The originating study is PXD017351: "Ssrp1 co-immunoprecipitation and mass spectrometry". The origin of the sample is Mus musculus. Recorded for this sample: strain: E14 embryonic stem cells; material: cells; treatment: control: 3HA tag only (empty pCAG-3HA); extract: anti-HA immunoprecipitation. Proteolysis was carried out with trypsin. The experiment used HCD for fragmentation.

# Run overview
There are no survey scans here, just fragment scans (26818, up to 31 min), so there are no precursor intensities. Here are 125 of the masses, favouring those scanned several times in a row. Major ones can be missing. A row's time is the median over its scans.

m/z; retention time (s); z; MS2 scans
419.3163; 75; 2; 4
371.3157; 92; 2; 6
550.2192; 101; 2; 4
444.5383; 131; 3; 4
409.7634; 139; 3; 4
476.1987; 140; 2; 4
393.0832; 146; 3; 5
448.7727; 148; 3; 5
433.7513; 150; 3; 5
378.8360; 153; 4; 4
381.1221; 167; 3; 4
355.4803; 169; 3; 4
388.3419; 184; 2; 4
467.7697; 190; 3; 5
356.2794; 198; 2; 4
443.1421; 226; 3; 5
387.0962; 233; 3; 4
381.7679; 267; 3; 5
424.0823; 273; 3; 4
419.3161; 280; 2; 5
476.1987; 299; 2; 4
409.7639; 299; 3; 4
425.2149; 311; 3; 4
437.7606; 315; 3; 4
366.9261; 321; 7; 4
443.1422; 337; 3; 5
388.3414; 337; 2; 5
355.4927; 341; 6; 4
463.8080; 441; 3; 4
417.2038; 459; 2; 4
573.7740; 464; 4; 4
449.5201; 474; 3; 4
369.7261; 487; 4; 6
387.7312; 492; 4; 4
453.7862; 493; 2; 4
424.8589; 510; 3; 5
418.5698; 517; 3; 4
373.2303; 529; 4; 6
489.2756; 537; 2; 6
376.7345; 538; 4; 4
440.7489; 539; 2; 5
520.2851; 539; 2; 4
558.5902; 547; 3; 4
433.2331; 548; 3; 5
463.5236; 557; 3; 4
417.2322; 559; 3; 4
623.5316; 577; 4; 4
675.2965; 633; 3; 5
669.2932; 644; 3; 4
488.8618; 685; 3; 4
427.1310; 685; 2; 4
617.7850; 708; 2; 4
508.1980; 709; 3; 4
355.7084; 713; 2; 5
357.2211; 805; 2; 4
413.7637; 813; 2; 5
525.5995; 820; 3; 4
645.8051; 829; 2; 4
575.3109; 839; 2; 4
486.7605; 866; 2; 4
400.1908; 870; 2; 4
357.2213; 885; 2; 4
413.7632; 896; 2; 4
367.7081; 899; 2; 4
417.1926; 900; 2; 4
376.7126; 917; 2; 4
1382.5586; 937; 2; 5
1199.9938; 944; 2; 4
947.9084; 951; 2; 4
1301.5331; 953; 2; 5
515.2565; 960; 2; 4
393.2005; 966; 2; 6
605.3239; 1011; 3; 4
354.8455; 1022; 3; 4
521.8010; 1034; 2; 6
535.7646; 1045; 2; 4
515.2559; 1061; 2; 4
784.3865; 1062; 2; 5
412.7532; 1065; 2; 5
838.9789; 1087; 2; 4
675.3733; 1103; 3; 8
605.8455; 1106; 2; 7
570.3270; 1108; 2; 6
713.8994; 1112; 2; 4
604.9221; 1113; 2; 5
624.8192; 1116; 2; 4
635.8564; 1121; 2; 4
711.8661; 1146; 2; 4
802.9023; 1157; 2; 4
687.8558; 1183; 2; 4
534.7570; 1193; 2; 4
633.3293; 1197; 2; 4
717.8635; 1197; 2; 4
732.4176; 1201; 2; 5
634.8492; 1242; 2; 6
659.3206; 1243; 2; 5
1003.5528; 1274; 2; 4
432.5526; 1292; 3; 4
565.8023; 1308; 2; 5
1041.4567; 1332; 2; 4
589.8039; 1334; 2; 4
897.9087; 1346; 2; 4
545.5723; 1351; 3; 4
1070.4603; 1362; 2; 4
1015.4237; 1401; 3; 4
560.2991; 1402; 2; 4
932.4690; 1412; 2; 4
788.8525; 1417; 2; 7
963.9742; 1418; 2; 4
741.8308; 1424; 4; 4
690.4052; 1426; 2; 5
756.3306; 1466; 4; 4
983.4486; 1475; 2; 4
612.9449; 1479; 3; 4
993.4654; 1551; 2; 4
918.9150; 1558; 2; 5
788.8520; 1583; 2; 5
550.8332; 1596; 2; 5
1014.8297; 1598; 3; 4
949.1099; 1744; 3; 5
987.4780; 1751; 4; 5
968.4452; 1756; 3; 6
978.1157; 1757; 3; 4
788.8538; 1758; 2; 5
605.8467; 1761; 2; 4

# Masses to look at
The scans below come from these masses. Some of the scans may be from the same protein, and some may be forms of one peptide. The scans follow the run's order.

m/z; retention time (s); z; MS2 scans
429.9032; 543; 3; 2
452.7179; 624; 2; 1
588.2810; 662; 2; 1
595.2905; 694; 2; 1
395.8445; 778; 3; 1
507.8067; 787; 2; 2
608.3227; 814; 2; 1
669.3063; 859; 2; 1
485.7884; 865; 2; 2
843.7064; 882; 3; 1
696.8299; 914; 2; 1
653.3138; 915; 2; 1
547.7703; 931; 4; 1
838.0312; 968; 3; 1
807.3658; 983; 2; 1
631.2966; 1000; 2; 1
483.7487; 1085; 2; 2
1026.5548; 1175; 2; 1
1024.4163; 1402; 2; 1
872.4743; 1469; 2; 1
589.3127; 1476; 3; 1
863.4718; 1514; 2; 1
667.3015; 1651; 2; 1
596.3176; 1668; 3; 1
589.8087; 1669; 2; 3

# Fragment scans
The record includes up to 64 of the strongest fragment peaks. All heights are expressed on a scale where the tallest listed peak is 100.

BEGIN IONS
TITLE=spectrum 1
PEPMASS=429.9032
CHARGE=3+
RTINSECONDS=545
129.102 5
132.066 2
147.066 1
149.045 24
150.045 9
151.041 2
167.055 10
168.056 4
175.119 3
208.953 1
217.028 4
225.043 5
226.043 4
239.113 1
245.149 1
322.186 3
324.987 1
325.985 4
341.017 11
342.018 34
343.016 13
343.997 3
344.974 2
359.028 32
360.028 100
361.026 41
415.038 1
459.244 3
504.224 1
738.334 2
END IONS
Candidate sequences:
#1 KRVETSQHFR (highly likely, 90%)
Fragment ions: y1 (175.119), y2 (322.186), y3 (459.244)

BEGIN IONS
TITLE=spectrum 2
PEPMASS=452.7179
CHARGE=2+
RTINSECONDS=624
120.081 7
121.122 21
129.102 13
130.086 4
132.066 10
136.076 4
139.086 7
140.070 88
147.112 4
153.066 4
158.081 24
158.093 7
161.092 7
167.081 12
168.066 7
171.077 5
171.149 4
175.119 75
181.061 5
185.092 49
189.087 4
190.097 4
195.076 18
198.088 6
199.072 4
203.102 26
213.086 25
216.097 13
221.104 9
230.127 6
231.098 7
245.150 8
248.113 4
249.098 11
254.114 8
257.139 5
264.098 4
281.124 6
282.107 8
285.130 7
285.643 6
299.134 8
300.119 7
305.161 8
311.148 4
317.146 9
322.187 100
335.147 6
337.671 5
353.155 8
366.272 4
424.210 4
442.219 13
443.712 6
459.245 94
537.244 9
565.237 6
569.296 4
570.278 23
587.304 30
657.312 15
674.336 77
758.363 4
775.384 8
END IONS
Against scan 1, the neutral mass is about 383.27 Da lighter. Recurring here: scan 1's y1, y2 and y3.
Candidate sequences:
#1 ETSQHFR (almost certain, 99%)
Fragment ions: imm. F (120.081), y1-NH3 (158.093), TS-CO internal (161.092), TS-H2O internal (171.077), y1 (175.119), TS internal (189.087), SQ-H2O internal (198.088), a2 (203.102), b2-H2O (213.086), SQ internal (216.097), b2 (231.098), y4-NH3(2+) (285.643), TSQ-H2O internal (299.134), b3-H2O (300.119), y2-NH3 (305.161), TSQ internal (317.146), y2 (322.187), SQH-H2O internal (335.147), y5(2+) (337.671), SQH internal (353.155), y3-NH3 (442.219), parent-H2O(2+) (443.712), y3 (459.245), b5-H2O (565.237), y4-H2O (569.296), y4-NH3 (570.278), y4 (587.304), y5-NH3 (657.312), y5 (674.336), y6-NH3 (758.363), y6 (775.384)

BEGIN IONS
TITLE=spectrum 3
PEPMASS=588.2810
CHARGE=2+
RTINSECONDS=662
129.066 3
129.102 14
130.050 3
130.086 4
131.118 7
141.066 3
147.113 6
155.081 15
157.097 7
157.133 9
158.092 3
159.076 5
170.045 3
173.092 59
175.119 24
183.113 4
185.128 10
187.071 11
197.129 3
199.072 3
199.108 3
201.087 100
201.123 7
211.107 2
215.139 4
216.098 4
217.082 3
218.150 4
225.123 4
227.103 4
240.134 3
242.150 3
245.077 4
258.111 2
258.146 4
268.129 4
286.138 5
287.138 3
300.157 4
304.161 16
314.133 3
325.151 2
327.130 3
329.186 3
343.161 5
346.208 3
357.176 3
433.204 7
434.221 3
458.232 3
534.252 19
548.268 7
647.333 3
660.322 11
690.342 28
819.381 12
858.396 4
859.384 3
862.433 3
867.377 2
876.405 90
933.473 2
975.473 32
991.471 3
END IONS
Candidate sequences:
#1 AEVGEK(fo)TEER (highly likely, 90%)
Fragment ions: VG-CO internal (129.102), VG internal (157.097), y1-NH3 (158.092), GE-CO internal (159.076), a2 (173.092), y1 (175.119), GE internal (187.071), b2 (201.087), K(fo)T-H2O internal (240.134), K(fo)T internal (258.146), EK(fo)-H2O internal (268.129), EK(fo) internal (286.138), y2-NH3 (287.138), b3 (300.157), y2 (304.161), GEK(fo)-H2O internal (325.151), GEK(fo) internal (343.161), b4 (357.176), y3 (433.204), y4 (534.252), y5 (690.342), y6 (819.381), y7-H2O (858.396), y7-NH3 (859.384), y7 (876.405), y8 (975.473)

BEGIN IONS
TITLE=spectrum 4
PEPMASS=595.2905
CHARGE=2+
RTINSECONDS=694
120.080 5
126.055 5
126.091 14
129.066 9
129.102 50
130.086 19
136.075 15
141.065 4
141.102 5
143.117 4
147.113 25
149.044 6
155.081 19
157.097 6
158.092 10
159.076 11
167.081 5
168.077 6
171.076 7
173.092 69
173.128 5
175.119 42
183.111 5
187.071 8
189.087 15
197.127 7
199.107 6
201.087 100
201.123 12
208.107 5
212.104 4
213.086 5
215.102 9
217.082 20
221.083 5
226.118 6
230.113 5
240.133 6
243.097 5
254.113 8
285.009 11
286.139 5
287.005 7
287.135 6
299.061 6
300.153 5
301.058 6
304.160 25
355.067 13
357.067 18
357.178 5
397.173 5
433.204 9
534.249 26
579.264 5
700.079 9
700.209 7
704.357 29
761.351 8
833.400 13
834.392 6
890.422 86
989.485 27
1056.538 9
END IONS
Candidate sequences: unknown

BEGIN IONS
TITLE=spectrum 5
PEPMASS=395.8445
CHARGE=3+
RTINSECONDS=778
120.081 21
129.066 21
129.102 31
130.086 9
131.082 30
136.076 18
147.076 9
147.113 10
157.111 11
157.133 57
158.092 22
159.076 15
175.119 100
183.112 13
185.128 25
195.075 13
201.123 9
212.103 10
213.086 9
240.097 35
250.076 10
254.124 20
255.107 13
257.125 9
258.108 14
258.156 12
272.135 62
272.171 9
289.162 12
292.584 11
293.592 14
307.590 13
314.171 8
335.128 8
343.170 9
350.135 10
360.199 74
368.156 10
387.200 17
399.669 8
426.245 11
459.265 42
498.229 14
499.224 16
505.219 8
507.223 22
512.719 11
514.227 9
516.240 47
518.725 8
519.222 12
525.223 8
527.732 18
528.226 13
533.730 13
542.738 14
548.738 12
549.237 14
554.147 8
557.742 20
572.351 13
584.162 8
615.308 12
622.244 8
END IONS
Candidate sequences:
#1 ASSNESLVANR + a calcium ion in place of two protons (+37.947 Da) (site open) (highly likely, 90%)
Fragment ions: a2 (131.082), y1-NH3 (158.092), b2 (159.076), y1 (175.119), y2-NH3 (272.135), y2 (289.162), y3-NH3 (343.170), y3 (360.199), y4 (459.265), y9-H2O(2+) (505.219), y9(2+) (514.227), y10-H2O(2+) (548.738), y10-H2O(2+) iso1 (549.237), y10(2+) (557.742), y5 (572.351)

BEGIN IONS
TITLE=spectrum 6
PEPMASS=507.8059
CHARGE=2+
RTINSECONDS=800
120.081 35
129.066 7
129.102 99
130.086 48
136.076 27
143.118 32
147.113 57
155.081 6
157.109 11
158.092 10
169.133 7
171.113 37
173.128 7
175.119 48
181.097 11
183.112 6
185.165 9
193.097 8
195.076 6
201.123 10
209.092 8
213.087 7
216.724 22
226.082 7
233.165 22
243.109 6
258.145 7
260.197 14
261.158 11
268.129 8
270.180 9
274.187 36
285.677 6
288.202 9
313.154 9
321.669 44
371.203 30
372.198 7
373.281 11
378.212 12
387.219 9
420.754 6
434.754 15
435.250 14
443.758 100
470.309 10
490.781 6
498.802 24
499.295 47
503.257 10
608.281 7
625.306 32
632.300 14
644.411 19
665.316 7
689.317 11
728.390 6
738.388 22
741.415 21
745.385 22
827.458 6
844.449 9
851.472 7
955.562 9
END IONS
Candidate sequences:
#1 RVDRDILK (almost certain, 98%)
Fragment ions: y1-H2O (129.102), y1-NH3 (130.086), y1 (147.113), y2 (260.197), b5-NH3(2+) (313.154), b5(2+) (321.669), b3 (371.203), y3 (373.281), b6(2+) (378.212), y7-H2O(2+) (420.754), b7(2+) (434.754), parent-H2O(2+) (498.802), parent-NH3(2+) (499.295), b5-NH3 (625.306), y5 (644.411), b6-NH3 (738.388), b7-NH3 (851.472)

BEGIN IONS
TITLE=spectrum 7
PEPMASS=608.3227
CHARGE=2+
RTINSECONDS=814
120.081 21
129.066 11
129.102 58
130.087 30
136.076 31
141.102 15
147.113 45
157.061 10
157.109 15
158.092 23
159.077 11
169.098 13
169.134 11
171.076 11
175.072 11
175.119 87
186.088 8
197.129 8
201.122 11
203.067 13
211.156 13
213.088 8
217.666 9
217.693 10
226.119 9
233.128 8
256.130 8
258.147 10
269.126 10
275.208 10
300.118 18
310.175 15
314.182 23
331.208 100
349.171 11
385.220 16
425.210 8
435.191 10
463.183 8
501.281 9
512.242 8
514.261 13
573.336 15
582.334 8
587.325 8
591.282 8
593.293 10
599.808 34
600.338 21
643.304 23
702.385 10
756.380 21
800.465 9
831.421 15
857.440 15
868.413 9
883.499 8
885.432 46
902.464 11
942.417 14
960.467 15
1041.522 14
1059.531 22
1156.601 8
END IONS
Candidate sequences:
#1 RVEEELEK(fo)R (highly likely, 90%)
Fragment ions: y1-H2O (157.109), y1-NH3 (158.092), y1 (175.119), y2-NH3 (314.182), y2 (331.208), b3 (385.220), b4 (514.261), y4 (573.336), parent-NH3(2+) (599.808), b5 (643.304), y5 (702.385), y6 (831.421), a7 (857.440), b7-NH3 (868.413), b7 (885.432), y7 (960.467), b8 (1041.522), y8 (1059.531)

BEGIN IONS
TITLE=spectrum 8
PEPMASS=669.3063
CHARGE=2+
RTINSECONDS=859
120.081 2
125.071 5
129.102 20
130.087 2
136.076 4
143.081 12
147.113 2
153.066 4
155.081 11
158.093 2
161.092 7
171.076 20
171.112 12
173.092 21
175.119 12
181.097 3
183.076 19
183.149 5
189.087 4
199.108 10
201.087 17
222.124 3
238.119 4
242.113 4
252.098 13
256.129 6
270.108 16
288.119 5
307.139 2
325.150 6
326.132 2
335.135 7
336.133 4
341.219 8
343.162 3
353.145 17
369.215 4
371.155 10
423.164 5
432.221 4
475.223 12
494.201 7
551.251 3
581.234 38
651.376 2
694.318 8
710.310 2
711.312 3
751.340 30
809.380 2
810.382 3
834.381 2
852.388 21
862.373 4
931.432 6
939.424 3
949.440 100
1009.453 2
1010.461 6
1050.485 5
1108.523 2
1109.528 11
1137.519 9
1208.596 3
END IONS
Candidate sequences:
#1 EASTPTGISASC[+58.0055]R (highly likely, 90%)
Fragment ions: y1-NH3 (158.093), ST-CO internal (161.092), ST-H2O internal (171.076), GI internal (171.112), a2 (173.092), y1 (175.119), TP-H2O internal (181.097), b2-H2O (183.076), ST internal (189.087), TP internal (199.108), b2 (201.087), PTG-H2O internal (238.119), PTG internal (256.129), b3-H2O (270.108), b3 (288.119), y2 (336.133), PTGI internal (369.215), b4-H2O (371.155), y3 (423.164), y9(2+) (475.223), y4 (494.201), y5 (581.234), y6 (694.318), y7 (751.340), y8-H2O (834.381), y8 (852.388), y9-H2O (931.432), y9 (949.440), y10 (1050.485), y11 (1137.519)

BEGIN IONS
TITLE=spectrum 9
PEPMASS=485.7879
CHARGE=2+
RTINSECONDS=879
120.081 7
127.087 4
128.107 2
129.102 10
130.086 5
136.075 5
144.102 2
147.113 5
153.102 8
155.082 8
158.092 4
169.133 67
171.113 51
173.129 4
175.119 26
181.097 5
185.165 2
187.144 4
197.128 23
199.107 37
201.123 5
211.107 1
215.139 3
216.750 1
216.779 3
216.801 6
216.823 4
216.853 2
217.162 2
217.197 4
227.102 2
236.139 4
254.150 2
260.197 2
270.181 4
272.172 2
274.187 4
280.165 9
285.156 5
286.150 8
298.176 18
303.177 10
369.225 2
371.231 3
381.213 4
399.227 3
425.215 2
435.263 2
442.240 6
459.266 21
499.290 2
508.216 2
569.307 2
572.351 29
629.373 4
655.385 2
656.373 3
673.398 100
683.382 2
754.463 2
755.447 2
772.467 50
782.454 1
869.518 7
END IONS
Candidate sequences:
#1 TPVTLK(fo)QR (highly likely, 90%)
Fragment ions: y1-NH3 (158.092), PV-CO internal (169.133), a2 (171.113), VT-CO internal (173.129), y1 (175.119), b2-H2O (181.097), TL-CO internal (187.144), PV internal (197.128), b2 (199.107), VT internal (201.123), TL internal (215.139), a3 (270.181), b3-H2O (280.165), K(fo)Q internal (285.156), y2-NH3 (286.150), b3 (298.176), y2 (303.177), a4 (371.231), b4-H2O (381.213), b4 (399.227), y7(2+) (435.263), y3-NH3 (442.240), y3 (459.266), TLK(fo)Q internal (499.290), y4 (572.351), y5-H2O (655.385), y5-NH3 (656.373), y5 (673.398), y6-H2O (754.463), y6-NH3 (755.447), y6 (772.467), y7 (869.518)

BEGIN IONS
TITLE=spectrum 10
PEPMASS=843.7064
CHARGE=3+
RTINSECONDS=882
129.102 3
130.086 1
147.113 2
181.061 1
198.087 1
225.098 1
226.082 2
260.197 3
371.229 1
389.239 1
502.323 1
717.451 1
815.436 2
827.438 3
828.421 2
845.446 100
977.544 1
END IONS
Candidate sequences:
#1 QNGSNDSDRYSDNDEDSKIELK (about even, 60%)
Fragment ions: y1-H2O (129.102), y1-NH3 (130.086), y1 (147.113), b2-H2O (225.098), b2-NH3 (226.082), y2 (260.197), y3-H2O (371.229), y3 (389.239), y4 (502.323), y6 (717.451)

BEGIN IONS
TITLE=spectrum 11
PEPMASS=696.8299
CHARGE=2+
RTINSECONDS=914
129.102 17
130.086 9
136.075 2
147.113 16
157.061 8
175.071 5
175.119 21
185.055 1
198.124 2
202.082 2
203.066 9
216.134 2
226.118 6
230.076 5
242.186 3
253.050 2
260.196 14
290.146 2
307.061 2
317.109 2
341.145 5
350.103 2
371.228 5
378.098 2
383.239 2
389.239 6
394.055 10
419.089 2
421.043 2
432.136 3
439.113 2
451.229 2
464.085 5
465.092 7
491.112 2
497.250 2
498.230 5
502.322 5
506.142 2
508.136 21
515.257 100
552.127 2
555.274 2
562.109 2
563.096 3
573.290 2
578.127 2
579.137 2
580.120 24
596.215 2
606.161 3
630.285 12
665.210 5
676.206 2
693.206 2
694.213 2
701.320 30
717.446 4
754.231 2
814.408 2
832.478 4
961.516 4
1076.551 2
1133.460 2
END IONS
Candidate sequences:
#1 SDNDEDSKIELK (almost certain, 99%)
Fragment ions: y1-H2O (129.102), y1-NH3 (130.086), y1 (147.113), a2 (175.071), b2-H2O (185.055), b2 (203.066), y2-H2O (242.186), y2 (260.196), b3 (317.109), y3-H2O (371.228), y3 (389.239), b4 (432.136), y4 (502.322), b6 (676.206), y6 (717.446), y7 (832.478), y8 (961.516), y9 (1076.551), b10 (1133.460)

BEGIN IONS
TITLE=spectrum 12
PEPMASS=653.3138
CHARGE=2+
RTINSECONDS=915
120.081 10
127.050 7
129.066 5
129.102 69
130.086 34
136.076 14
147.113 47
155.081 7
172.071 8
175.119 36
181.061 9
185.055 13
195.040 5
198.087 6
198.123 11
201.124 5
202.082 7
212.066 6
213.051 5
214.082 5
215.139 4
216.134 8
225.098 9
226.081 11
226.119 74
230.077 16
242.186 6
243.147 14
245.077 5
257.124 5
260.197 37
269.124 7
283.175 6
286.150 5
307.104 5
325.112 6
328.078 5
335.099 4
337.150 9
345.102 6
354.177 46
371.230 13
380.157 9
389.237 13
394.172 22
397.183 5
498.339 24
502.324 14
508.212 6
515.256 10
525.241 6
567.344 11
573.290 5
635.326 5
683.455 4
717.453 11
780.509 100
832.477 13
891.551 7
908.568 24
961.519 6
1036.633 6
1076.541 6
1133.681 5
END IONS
Relative to scan 11, the neutral mass is about 87.03 Da lighter. The peaks in common include that scan's y1, y2, y3, y4, y6, y7, y8 and y9. Shifted by that mass: that scan's b3 to 230.077 (b2 here), b4 to 345.102 (b3 here).
Candidate sequences:
#1 DNDEDSKIELK (almost certain, 99%)
Fragment ions: y1-H2O (129.102), y1-NH3 (130.086), y1 (147.113), a2 (202.082), b2-H2O (212.066), b2-NH3 (213.051), b2 (230.077), y2-H2O (242.186), y2 (260.197), b3-NH3 (328.078), b3 (345.102), y3-H2O (371.230), y3 (389.237), y4 (502.324), y6 (717.453), y7 (832.477), y8 (961.519), y9 (1076.541)

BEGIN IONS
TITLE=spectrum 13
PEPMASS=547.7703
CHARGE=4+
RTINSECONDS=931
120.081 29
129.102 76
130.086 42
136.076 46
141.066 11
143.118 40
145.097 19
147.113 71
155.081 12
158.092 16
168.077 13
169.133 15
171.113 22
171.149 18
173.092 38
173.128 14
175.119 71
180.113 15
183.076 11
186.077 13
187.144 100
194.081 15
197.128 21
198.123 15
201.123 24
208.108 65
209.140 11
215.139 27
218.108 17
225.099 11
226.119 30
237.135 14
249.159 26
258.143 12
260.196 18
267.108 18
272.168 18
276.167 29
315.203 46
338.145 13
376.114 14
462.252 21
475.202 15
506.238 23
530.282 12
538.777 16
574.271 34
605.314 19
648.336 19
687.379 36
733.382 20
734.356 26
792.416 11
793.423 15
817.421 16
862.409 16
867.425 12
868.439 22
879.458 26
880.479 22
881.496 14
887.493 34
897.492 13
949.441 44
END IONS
Candidate sequences:
#1 VAEHHVATLSGHSQEVC[+58.0055]GLR (highly likely, 90%)
Fragment ions: a2 (143.118), y1-NH3 (158.092), b2 (171.113), y1 (175.119), y4 (506.238), b5 (574.271), y5 (605.314), y6 (734.356), y7 (862.409), y16-H2O(2+) (867.425), y8 (949.441)

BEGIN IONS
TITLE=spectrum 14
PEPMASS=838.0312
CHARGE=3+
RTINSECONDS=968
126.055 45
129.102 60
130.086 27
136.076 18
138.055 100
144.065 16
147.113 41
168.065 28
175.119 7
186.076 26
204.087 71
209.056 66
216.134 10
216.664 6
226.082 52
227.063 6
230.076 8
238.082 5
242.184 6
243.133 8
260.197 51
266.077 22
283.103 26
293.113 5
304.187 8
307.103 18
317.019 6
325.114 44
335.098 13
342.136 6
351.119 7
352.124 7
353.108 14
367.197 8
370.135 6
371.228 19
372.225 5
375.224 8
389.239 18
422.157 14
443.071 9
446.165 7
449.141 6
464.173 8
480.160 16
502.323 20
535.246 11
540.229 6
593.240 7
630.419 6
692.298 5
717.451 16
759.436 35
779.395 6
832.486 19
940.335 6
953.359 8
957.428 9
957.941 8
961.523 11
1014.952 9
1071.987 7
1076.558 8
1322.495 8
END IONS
Relative to scan 11, this peptide measures about 1119.43 Da heavier. Recurring here: that scan's y1, y2, y3, y4, y6 and y8. Moved by the same mass: that scan's b2 to 1322.495 (b12 here).
Candidate sequences:
#1 (pyro)-QNGSNDSDRYSDNDEDSKIELK (almost certain, 99%)
Fragment ions: y1-H2O (129.102), y1-NH3 (130.086), imm. Y (136.076), y1 (147.113), b2-NH3 (209.056), SK internal (216.134), b2 (226.082), ND internal (230.076), y2-H2O (242.184), IE internal (243.133), y2 (260.197), b3-NH3 (266.077), b3 (283.103), b4-H2O (352.124), b4-NH3 (353.108), b4 (370.135), y3-H2O (371.228), y3 (389.239), y4 (502.323), y5 (630.419), y6 (717.451), b9-NH3 (940.335), y8 (961.523), y17(2+) (1014.952), b12 (1322.495)

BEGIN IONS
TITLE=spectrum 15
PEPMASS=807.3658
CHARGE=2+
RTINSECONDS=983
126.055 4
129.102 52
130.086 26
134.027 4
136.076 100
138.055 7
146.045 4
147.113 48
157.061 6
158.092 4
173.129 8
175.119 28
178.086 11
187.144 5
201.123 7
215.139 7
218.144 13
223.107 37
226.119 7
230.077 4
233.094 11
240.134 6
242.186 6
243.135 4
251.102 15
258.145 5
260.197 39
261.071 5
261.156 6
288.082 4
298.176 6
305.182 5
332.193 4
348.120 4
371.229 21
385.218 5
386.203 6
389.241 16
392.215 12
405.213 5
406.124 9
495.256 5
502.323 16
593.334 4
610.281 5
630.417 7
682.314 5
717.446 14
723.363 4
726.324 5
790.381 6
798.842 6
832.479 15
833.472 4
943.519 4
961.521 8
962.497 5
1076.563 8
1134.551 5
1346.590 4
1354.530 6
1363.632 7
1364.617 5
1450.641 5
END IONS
Candidate sequences: not identified

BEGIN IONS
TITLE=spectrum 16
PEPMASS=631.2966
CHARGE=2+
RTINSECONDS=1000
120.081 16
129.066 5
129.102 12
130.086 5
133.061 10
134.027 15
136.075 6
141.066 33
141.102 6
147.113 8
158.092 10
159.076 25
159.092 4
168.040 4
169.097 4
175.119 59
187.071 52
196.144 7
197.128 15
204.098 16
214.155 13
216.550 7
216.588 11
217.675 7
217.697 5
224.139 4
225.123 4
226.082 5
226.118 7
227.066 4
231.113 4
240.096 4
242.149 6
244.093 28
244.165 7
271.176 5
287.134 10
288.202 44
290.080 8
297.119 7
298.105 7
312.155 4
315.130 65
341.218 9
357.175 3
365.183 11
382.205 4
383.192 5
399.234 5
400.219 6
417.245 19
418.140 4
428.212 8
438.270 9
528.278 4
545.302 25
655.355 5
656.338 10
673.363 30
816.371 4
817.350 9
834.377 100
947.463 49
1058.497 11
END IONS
Candidate sequences:
#1 ADQLC[+58.0055]QQELR (highly likely, 90%)
Fragment ions: y1-NH3 (158.092), a2 (159.076), y1 (175.119), b2 (187.071), QL-CO internal (214.155), QL internal (242.149), DQ internal (244.093), y2-NH3 (271.176), a3 (287.134), y2 (288.202), C[+58.0055]Q internal (290.080), b3-H2O (297.119), b3-NH3 (298.105), b3 (315.130), DQL internal (357.175), y3-H2O (399.234), y3-NH3 (400.219), y3 (417.245), C[+58.0055]QQ internal (418.140), b4 (428.212), y4-NH3 (528.278), y4 (545.302), y5-H2O (655.355), y5-NH3 (656.338), y5 (673.363), y6-H2O (816.371), y6-NH3 (817.350), y6 (834.377), y7 (947.463), y8-NH3 (1058.497)

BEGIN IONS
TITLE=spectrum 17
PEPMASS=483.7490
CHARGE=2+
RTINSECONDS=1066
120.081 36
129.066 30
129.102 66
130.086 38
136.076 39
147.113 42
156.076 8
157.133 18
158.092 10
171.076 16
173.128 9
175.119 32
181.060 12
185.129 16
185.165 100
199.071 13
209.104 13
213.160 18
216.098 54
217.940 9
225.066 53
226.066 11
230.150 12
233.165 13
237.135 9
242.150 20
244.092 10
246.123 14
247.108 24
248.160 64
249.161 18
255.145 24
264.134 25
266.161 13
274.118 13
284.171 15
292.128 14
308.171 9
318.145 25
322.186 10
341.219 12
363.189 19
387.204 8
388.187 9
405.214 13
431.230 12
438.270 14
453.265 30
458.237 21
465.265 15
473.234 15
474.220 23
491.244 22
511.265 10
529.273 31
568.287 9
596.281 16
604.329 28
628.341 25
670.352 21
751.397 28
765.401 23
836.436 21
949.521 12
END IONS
Candidate sequences:
#1 TNFLQDTK (almost certain, 99%)
Fragment ions: imm. F (120.081), y1-H2O (129.102), y1-NH3 (130.086), y1 (147.113), b2-NH3 (199.071), b2 (216.098), y2-H2O (230.150), y4(2+) (246.123), y2 (248.160), y3 (363.189), b4-H2O (458.237), y4-H2O (473.234), y4-NH3 (474.220), y4 (491.244), y5 (604.329), y6 (751.397)

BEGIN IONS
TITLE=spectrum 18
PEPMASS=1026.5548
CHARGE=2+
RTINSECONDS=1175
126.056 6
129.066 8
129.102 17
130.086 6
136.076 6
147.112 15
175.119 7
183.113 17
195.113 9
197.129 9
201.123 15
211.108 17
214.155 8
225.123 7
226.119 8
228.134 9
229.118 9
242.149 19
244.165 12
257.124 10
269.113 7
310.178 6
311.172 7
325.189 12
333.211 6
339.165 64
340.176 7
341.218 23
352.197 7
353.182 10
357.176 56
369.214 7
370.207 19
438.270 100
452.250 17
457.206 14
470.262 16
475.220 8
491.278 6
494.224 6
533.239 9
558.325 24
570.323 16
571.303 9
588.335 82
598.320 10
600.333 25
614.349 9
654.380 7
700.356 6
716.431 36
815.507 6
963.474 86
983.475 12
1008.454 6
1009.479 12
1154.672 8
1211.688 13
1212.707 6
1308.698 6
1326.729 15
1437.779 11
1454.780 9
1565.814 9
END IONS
Candidate sequences:
#1 EVQLQQSGPELVK(cm)PGASVK (more likely than not, 65%)
Fragment ions: y1-H2O (129.102), y1-NH3 (130.086), y1 (147.112), a2 (201.123), b2-H2O (211.108), PGA internal (226.119), b2 (229.118), y3 (333.211), b3-H2O (339.165), VQL internal (341.218), b3 (357.176), QLQ internal (370.207), b4-H2O (452.250), b4 (470.262), y6 (558.325), a5 (570.323), b5 (598.320), b12 (1308.698), y13 (1326.729), y14-NH3 (1437.779), y14 (1454.780), y15-NH3 (1565.814)

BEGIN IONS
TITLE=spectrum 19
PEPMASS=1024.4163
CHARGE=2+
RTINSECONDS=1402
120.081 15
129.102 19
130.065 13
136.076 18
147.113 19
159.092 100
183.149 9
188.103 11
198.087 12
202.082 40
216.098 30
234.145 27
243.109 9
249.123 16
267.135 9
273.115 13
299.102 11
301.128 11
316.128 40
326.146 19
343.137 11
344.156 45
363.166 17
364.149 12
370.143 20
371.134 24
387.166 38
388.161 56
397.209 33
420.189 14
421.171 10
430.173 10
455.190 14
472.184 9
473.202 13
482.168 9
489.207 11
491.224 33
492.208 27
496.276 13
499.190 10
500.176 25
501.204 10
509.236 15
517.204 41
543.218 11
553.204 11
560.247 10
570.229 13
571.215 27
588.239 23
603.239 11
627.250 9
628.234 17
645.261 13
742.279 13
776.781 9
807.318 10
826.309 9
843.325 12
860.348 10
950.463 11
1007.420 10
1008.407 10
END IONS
Candidate sequences:
#1 QNGSNDSDRYSDNDEDSK isolated at M+2 (less likely, 25%)
Fragment ions: y1-H2O (129.102), imm. Y (136.076), y1 (147.113), y2 (234.145), b2 (243.109), b4 (387.166), b5 (501.204)

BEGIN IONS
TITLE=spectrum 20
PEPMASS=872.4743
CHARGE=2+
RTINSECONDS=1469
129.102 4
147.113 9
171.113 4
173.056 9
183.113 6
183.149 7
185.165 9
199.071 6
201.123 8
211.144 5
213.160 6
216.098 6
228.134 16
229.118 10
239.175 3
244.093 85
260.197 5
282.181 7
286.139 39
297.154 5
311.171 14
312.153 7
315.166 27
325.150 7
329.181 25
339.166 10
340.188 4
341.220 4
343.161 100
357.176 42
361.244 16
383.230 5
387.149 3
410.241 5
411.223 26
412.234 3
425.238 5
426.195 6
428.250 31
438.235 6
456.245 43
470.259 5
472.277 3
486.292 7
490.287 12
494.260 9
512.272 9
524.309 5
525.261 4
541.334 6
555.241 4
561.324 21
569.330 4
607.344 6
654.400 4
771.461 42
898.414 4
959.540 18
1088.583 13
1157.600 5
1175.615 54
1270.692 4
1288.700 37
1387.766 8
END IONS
Candidate sequences:
#1 IDGAVISESTPIAETIK (almost certain, 99%)
Fragment ions: y1-H2O (129.102), y1 (147.113), AV internal (171.113), DG internal (173.056), PI-CO internal (183.149), VI-CO internal (185.165), a2 (201.123), PI internal (211.144), VI internal (213.160), GAV internal (228.134), b2 (229.118), DGA internal (244.093), y2 (260.197), PIA internal (282.181), b3 (286.139), a4 (329.181), b4-H2O (339.166), GAVI internal (341.220), DGAV internal (343.161), b4 (357.176), y3 (361.244), TPIA internal (383.230), PIAE internal (411.223), a5 (428.250), b5-H2O (438.235), b5 (456.245), y4-H2O (472.277), y4 (490.287), PIAET internal (512.272), a6 (541.334), y5 (561.324), b6 (569.330), y7 (771.461), y9 (959.540), y10 (1088.583), y11-H2O (1157.600), y11 (1175.615), y12-H2O (1270.692), y12 (1288.700), y13 (1387.766)

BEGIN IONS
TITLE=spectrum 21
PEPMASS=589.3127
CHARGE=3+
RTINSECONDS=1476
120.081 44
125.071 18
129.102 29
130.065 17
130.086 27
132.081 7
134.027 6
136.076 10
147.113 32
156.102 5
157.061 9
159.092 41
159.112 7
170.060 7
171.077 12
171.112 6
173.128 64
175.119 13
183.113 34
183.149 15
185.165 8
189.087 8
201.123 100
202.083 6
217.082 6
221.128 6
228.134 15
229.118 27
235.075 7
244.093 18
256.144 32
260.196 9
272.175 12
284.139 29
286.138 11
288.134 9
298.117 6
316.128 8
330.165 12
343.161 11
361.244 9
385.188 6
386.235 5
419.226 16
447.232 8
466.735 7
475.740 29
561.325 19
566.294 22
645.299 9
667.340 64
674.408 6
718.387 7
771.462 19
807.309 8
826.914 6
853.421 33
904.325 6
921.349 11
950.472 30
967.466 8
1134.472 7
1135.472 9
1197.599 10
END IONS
Relative to scan 20, the neutral mass is about 21.98 Da heavier. Recurring here: scan 20's b2, b3, y1, y2, y3, y5 and y7. Moved by the same mass: scan 20's y11 to 1197.599.
Candidate sequences:
#1 IDGAVISESTPIAETIK, carrying a sodium ion in place of a proton (+21.982 Da) at an undetermined site (highly likely, 90%)
Fragment ions: y1-H2O (129.102), y1-NH3 (130.086), y1 (147.113), a2 (201.123), GAV internal (228.134), b2 (229.118), DGA internal (244.093), y2 (260.196), b3 (286.138), DGAV internal (343.161), y3 (361.244), y7(2+) (386.235), y5 (561.325), y6 (674.408), y7 (771.462), y16(2+) (826.914), y11 (1197.599)

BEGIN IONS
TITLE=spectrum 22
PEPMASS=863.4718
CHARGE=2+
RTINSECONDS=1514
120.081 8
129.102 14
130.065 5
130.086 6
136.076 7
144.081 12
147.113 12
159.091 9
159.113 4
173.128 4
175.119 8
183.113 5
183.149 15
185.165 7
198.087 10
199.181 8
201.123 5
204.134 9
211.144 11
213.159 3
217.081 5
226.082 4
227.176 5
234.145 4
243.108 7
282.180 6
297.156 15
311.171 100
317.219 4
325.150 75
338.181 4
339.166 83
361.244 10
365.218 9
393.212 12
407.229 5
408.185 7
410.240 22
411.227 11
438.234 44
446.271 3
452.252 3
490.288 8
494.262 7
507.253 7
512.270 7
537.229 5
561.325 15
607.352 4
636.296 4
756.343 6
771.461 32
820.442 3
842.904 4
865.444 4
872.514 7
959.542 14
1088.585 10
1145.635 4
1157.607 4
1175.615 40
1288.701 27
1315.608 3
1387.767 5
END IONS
Against scan 20, the neutral mass is about 18.00 Da lighter. Shared peaks include that scan's y4, y5, y7, y9, y10, y11, y12 and y13. Shifted by that mass: scan 20's b4 to 339.166, b5 to 438.234.
Candidate sequences:
#1 ID(-h2o)GAVISESTPIAETIK (highly likely, 85%)
Fragment ions: y1-H2O (129.102), y1-NH3 (130.086), y1 (147.113), a2 (183.113), D(-h2o)GA internal (226.082), PIA internal (282.180), a4 (311.171), D(-h2o)GAV internal (325.150), b4 (339.166), y3 (361.244), a5 (410.240), PIAE internal (411.227), b5 (438.234), y4 (490.288), PIAET internal (512.270), y5 (561.325), y7 (771.461), y8 (872.514), y9 (959.542), y10 (1088.585), y11-H2O (1157.607), y11 (1175.615), y12 (1288.701), y13 (1387.767)

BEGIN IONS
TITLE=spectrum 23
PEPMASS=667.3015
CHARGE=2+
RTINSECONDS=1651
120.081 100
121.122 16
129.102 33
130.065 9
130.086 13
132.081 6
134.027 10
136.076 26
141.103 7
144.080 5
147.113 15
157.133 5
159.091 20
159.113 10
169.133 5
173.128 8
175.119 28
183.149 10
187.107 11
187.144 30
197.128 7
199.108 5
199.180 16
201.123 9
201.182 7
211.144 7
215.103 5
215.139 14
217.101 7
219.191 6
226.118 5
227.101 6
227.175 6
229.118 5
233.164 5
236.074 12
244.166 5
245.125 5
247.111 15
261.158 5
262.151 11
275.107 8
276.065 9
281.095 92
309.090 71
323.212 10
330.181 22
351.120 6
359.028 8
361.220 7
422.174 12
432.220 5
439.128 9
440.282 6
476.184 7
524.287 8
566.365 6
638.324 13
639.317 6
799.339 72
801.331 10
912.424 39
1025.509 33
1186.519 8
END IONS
Candidate sequences:
#1 FC[+58.0055]LIC[+58.0055]NYVSR (highly likely, 90%)
Fragment ions: imm. F (120.081), imm. Y (136.076), VS-CO internal (159.113), y1 (175.119), VS internal (187.107), LI-CO internal (199.180), LI internal (227.175), y2-NH3 (245.125), C[+58.0055]L-CO internal (247.111), y2 (262.151), C[+58.0055]L internal (275.107), C[+58.0055]N internal (276.065), a2 (281.095), b2 (309.090), y3 (361.220), b3 (422.174), C[+58.0055]NY internal (439.128), y4 (524.287), y5 (638.324), y6 (799.339), y7 (912.424), y8 (1025.509), y9 (1186.519)

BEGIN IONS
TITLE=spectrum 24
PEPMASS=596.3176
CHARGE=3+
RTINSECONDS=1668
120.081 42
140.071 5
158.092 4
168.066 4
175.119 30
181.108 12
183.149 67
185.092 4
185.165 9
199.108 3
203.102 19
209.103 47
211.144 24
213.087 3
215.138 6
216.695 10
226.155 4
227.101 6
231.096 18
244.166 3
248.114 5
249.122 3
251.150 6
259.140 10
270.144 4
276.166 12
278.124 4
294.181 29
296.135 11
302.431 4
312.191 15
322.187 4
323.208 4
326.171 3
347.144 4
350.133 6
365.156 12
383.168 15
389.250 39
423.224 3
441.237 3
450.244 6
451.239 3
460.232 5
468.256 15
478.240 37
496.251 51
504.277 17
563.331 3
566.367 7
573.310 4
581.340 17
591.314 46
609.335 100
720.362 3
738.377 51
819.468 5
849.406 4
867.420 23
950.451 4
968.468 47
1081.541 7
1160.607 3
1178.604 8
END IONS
Candidate sequences:
#1 HASSILPITEFSDITR (almost certain, 99%)
Fragment ions: imm. F (120.081), y1-NH3 (158.092), y1 (175.119), a2 (181.108), LP-CO internal (183.149), TE-CO internal (203.102), b2 (209.103), LP internal (211.144), TE-H2O internal (213.087), IT internal (215.138), TE internal (231.096), y2-NH3 (259.140), y2 (276.166), b3-H2O (278.124), PIT-H2O internal (294.181), b3 (296.135), PIT internal (312.191), FSD internal (350.133), b4-H2O (365.156), b4 (383.168), y3 (389.250), PITE internal (441.237), a5 (468.256), b5-H2O (478.240), b5 (496.251), y4 (504.277), a6 (581.340), y5 (591.314), b6 (609.335), y6-H2O (720.362), y6 (738.377), b8 (819.468), y7-H2O (849.406), y7 (867.420), y8-H2O (950.451), y8 (968.468), y9 (1081.541), y10 (1178.604)

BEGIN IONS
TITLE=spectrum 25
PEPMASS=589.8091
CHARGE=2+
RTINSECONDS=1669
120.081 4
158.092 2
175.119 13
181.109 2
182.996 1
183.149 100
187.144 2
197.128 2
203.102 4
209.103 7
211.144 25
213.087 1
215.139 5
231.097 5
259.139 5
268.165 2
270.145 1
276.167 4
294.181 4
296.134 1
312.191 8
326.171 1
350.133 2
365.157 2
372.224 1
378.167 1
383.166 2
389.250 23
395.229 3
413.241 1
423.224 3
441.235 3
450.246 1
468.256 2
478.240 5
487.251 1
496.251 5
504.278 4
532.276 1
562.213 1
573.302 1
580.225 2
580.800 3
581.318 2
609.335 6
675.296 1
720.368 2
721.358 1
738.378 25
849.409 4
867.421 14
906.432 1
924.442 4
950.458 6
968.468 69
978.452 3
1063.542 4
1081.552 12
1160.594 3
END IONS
Against scan 24, the neutral mass is about 608.33 Da lighter. Shared peaks include that scan's y1, y2, y3, y4, y6, y7, y8 and y9. Moved by the same mass: that scan's b8 to 211.144 (b2 here).
Candidate sequences:
#1 PITEFSDITR (almost certain, 99%)
Fragment ions: imm. F (120.081), y1-NH3 (158.092), y1 (175.119), a2 (183.149), IT-CO internal (187.144), IT-H2O internal (197.128), TE-CO internal (203.102), b2 (211.144), TE-H2O internal (213.087), IT internal (215.139), TE internal (231.097), y2-NH3 (259.139), y2 (276.167), b3-H2O (294.181), b3 (312.191), FSD internal (350.133), y3-NH3 (372.224), TEF internal (378.167), y3 (389.250), a4 (413.241), b4-H2O (423.224), b4 (441.235), y4-NH3 (487.251), y4 (504.278), y9-H2O(2+) (532.276), y5-H2O (573.302), parent-H2O(2+) (580.800), y6-H2O (720.368), y6-NH3 (721.358), y6 (738.378), y7-H2O (849.409), y7 (867.421), y8-H2O (950.458), y8 (968.468), y9-H2O (1063.542), y9 (1081.552)

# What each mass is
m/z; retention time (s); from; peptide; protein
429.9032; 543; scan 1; KRVETSQHFR; Tmpo
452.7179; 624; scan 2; ETSQHFR; Tmpo
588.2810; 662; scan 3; AEVGEK(fo)TEER; Tmpo
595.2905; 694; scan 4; unknown; -
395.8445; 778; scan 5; ASSNESLVANR + a calcium ion in place of two protons (+37.947 Da) (site open); Tmpo
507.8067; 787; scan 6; RVDRDILK; Tmpo
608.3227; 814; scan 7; RVEEELEK(fo)R; Arglu1
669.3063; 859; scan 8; EASTPTGISASC[+58.0055]R; Tmpo
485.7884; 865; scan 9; TPVTLK(fo)QR; Tmpo
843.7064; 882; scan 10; QNGSNDSDRYSDNDEDSKIELK (uncertain); Tmpo, if the peptide is right
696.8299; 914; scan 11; SDNDEDSKIELK; Tmpo
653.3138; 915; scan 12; DNDEDSKIELK; Tmpo
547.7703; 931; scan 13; VAEHHVATLSGHSQEVC[+58.0055]GLR; Cdc20
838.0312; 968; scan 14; (pyro)-QNGSNDSDRYSDNDEDSKIELK; Tmpo
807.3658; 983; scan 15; unknown; -
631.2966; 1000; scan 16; ADQLC[+58.0055]QQELR; Prph
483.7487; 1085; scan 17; TNFLQDTK; Tmpo
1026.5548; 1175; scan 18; EVQLQQSGPELVK(cm)PGASVK (uncertain); Ig heavy chain V region AC38 205.12 (P06330) (or a close relative), if the peptide is right
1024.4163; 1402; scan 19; QNGSNDSDRYSDNDEDSK isolated at M+2 (only a guess); Tmpo, if the peptide is right
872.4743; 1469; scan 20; IDGAVISESTPIAETIK; Tmpo
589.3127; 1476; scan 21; IDGAVISESTPIAETIK + a sodium ion in place of a proton (+21.982 Da) (site open); Tmpo
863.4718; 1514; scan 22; ID(-h2o)GAVISESTPIAETIK; Tmpo
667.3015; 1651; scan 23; FC[+58.0055]LIC[+58.0055]NYVSR; Rfc4
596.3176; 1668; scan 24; HASSILPITEFSDITR; Tmpo
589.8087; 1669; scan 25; PITEFSDITR; Tmpo

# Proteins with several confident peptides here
- Scans 1, 2, 3, 5, 6, 8, 9, 11, 12, 14, 17, 20, 21, 22, 24 and 25: 14 peptides of Lamina-associated polypeptide 2, isoforms beta/delta/epsilon/gamma (Tmpo, Q61029). These scans cover residues 173-194, 207-214, 259-296, 303-318, 328-345, 351-363 and 442-449 of its 452 residues. Scans 10 and 19 may belong here too.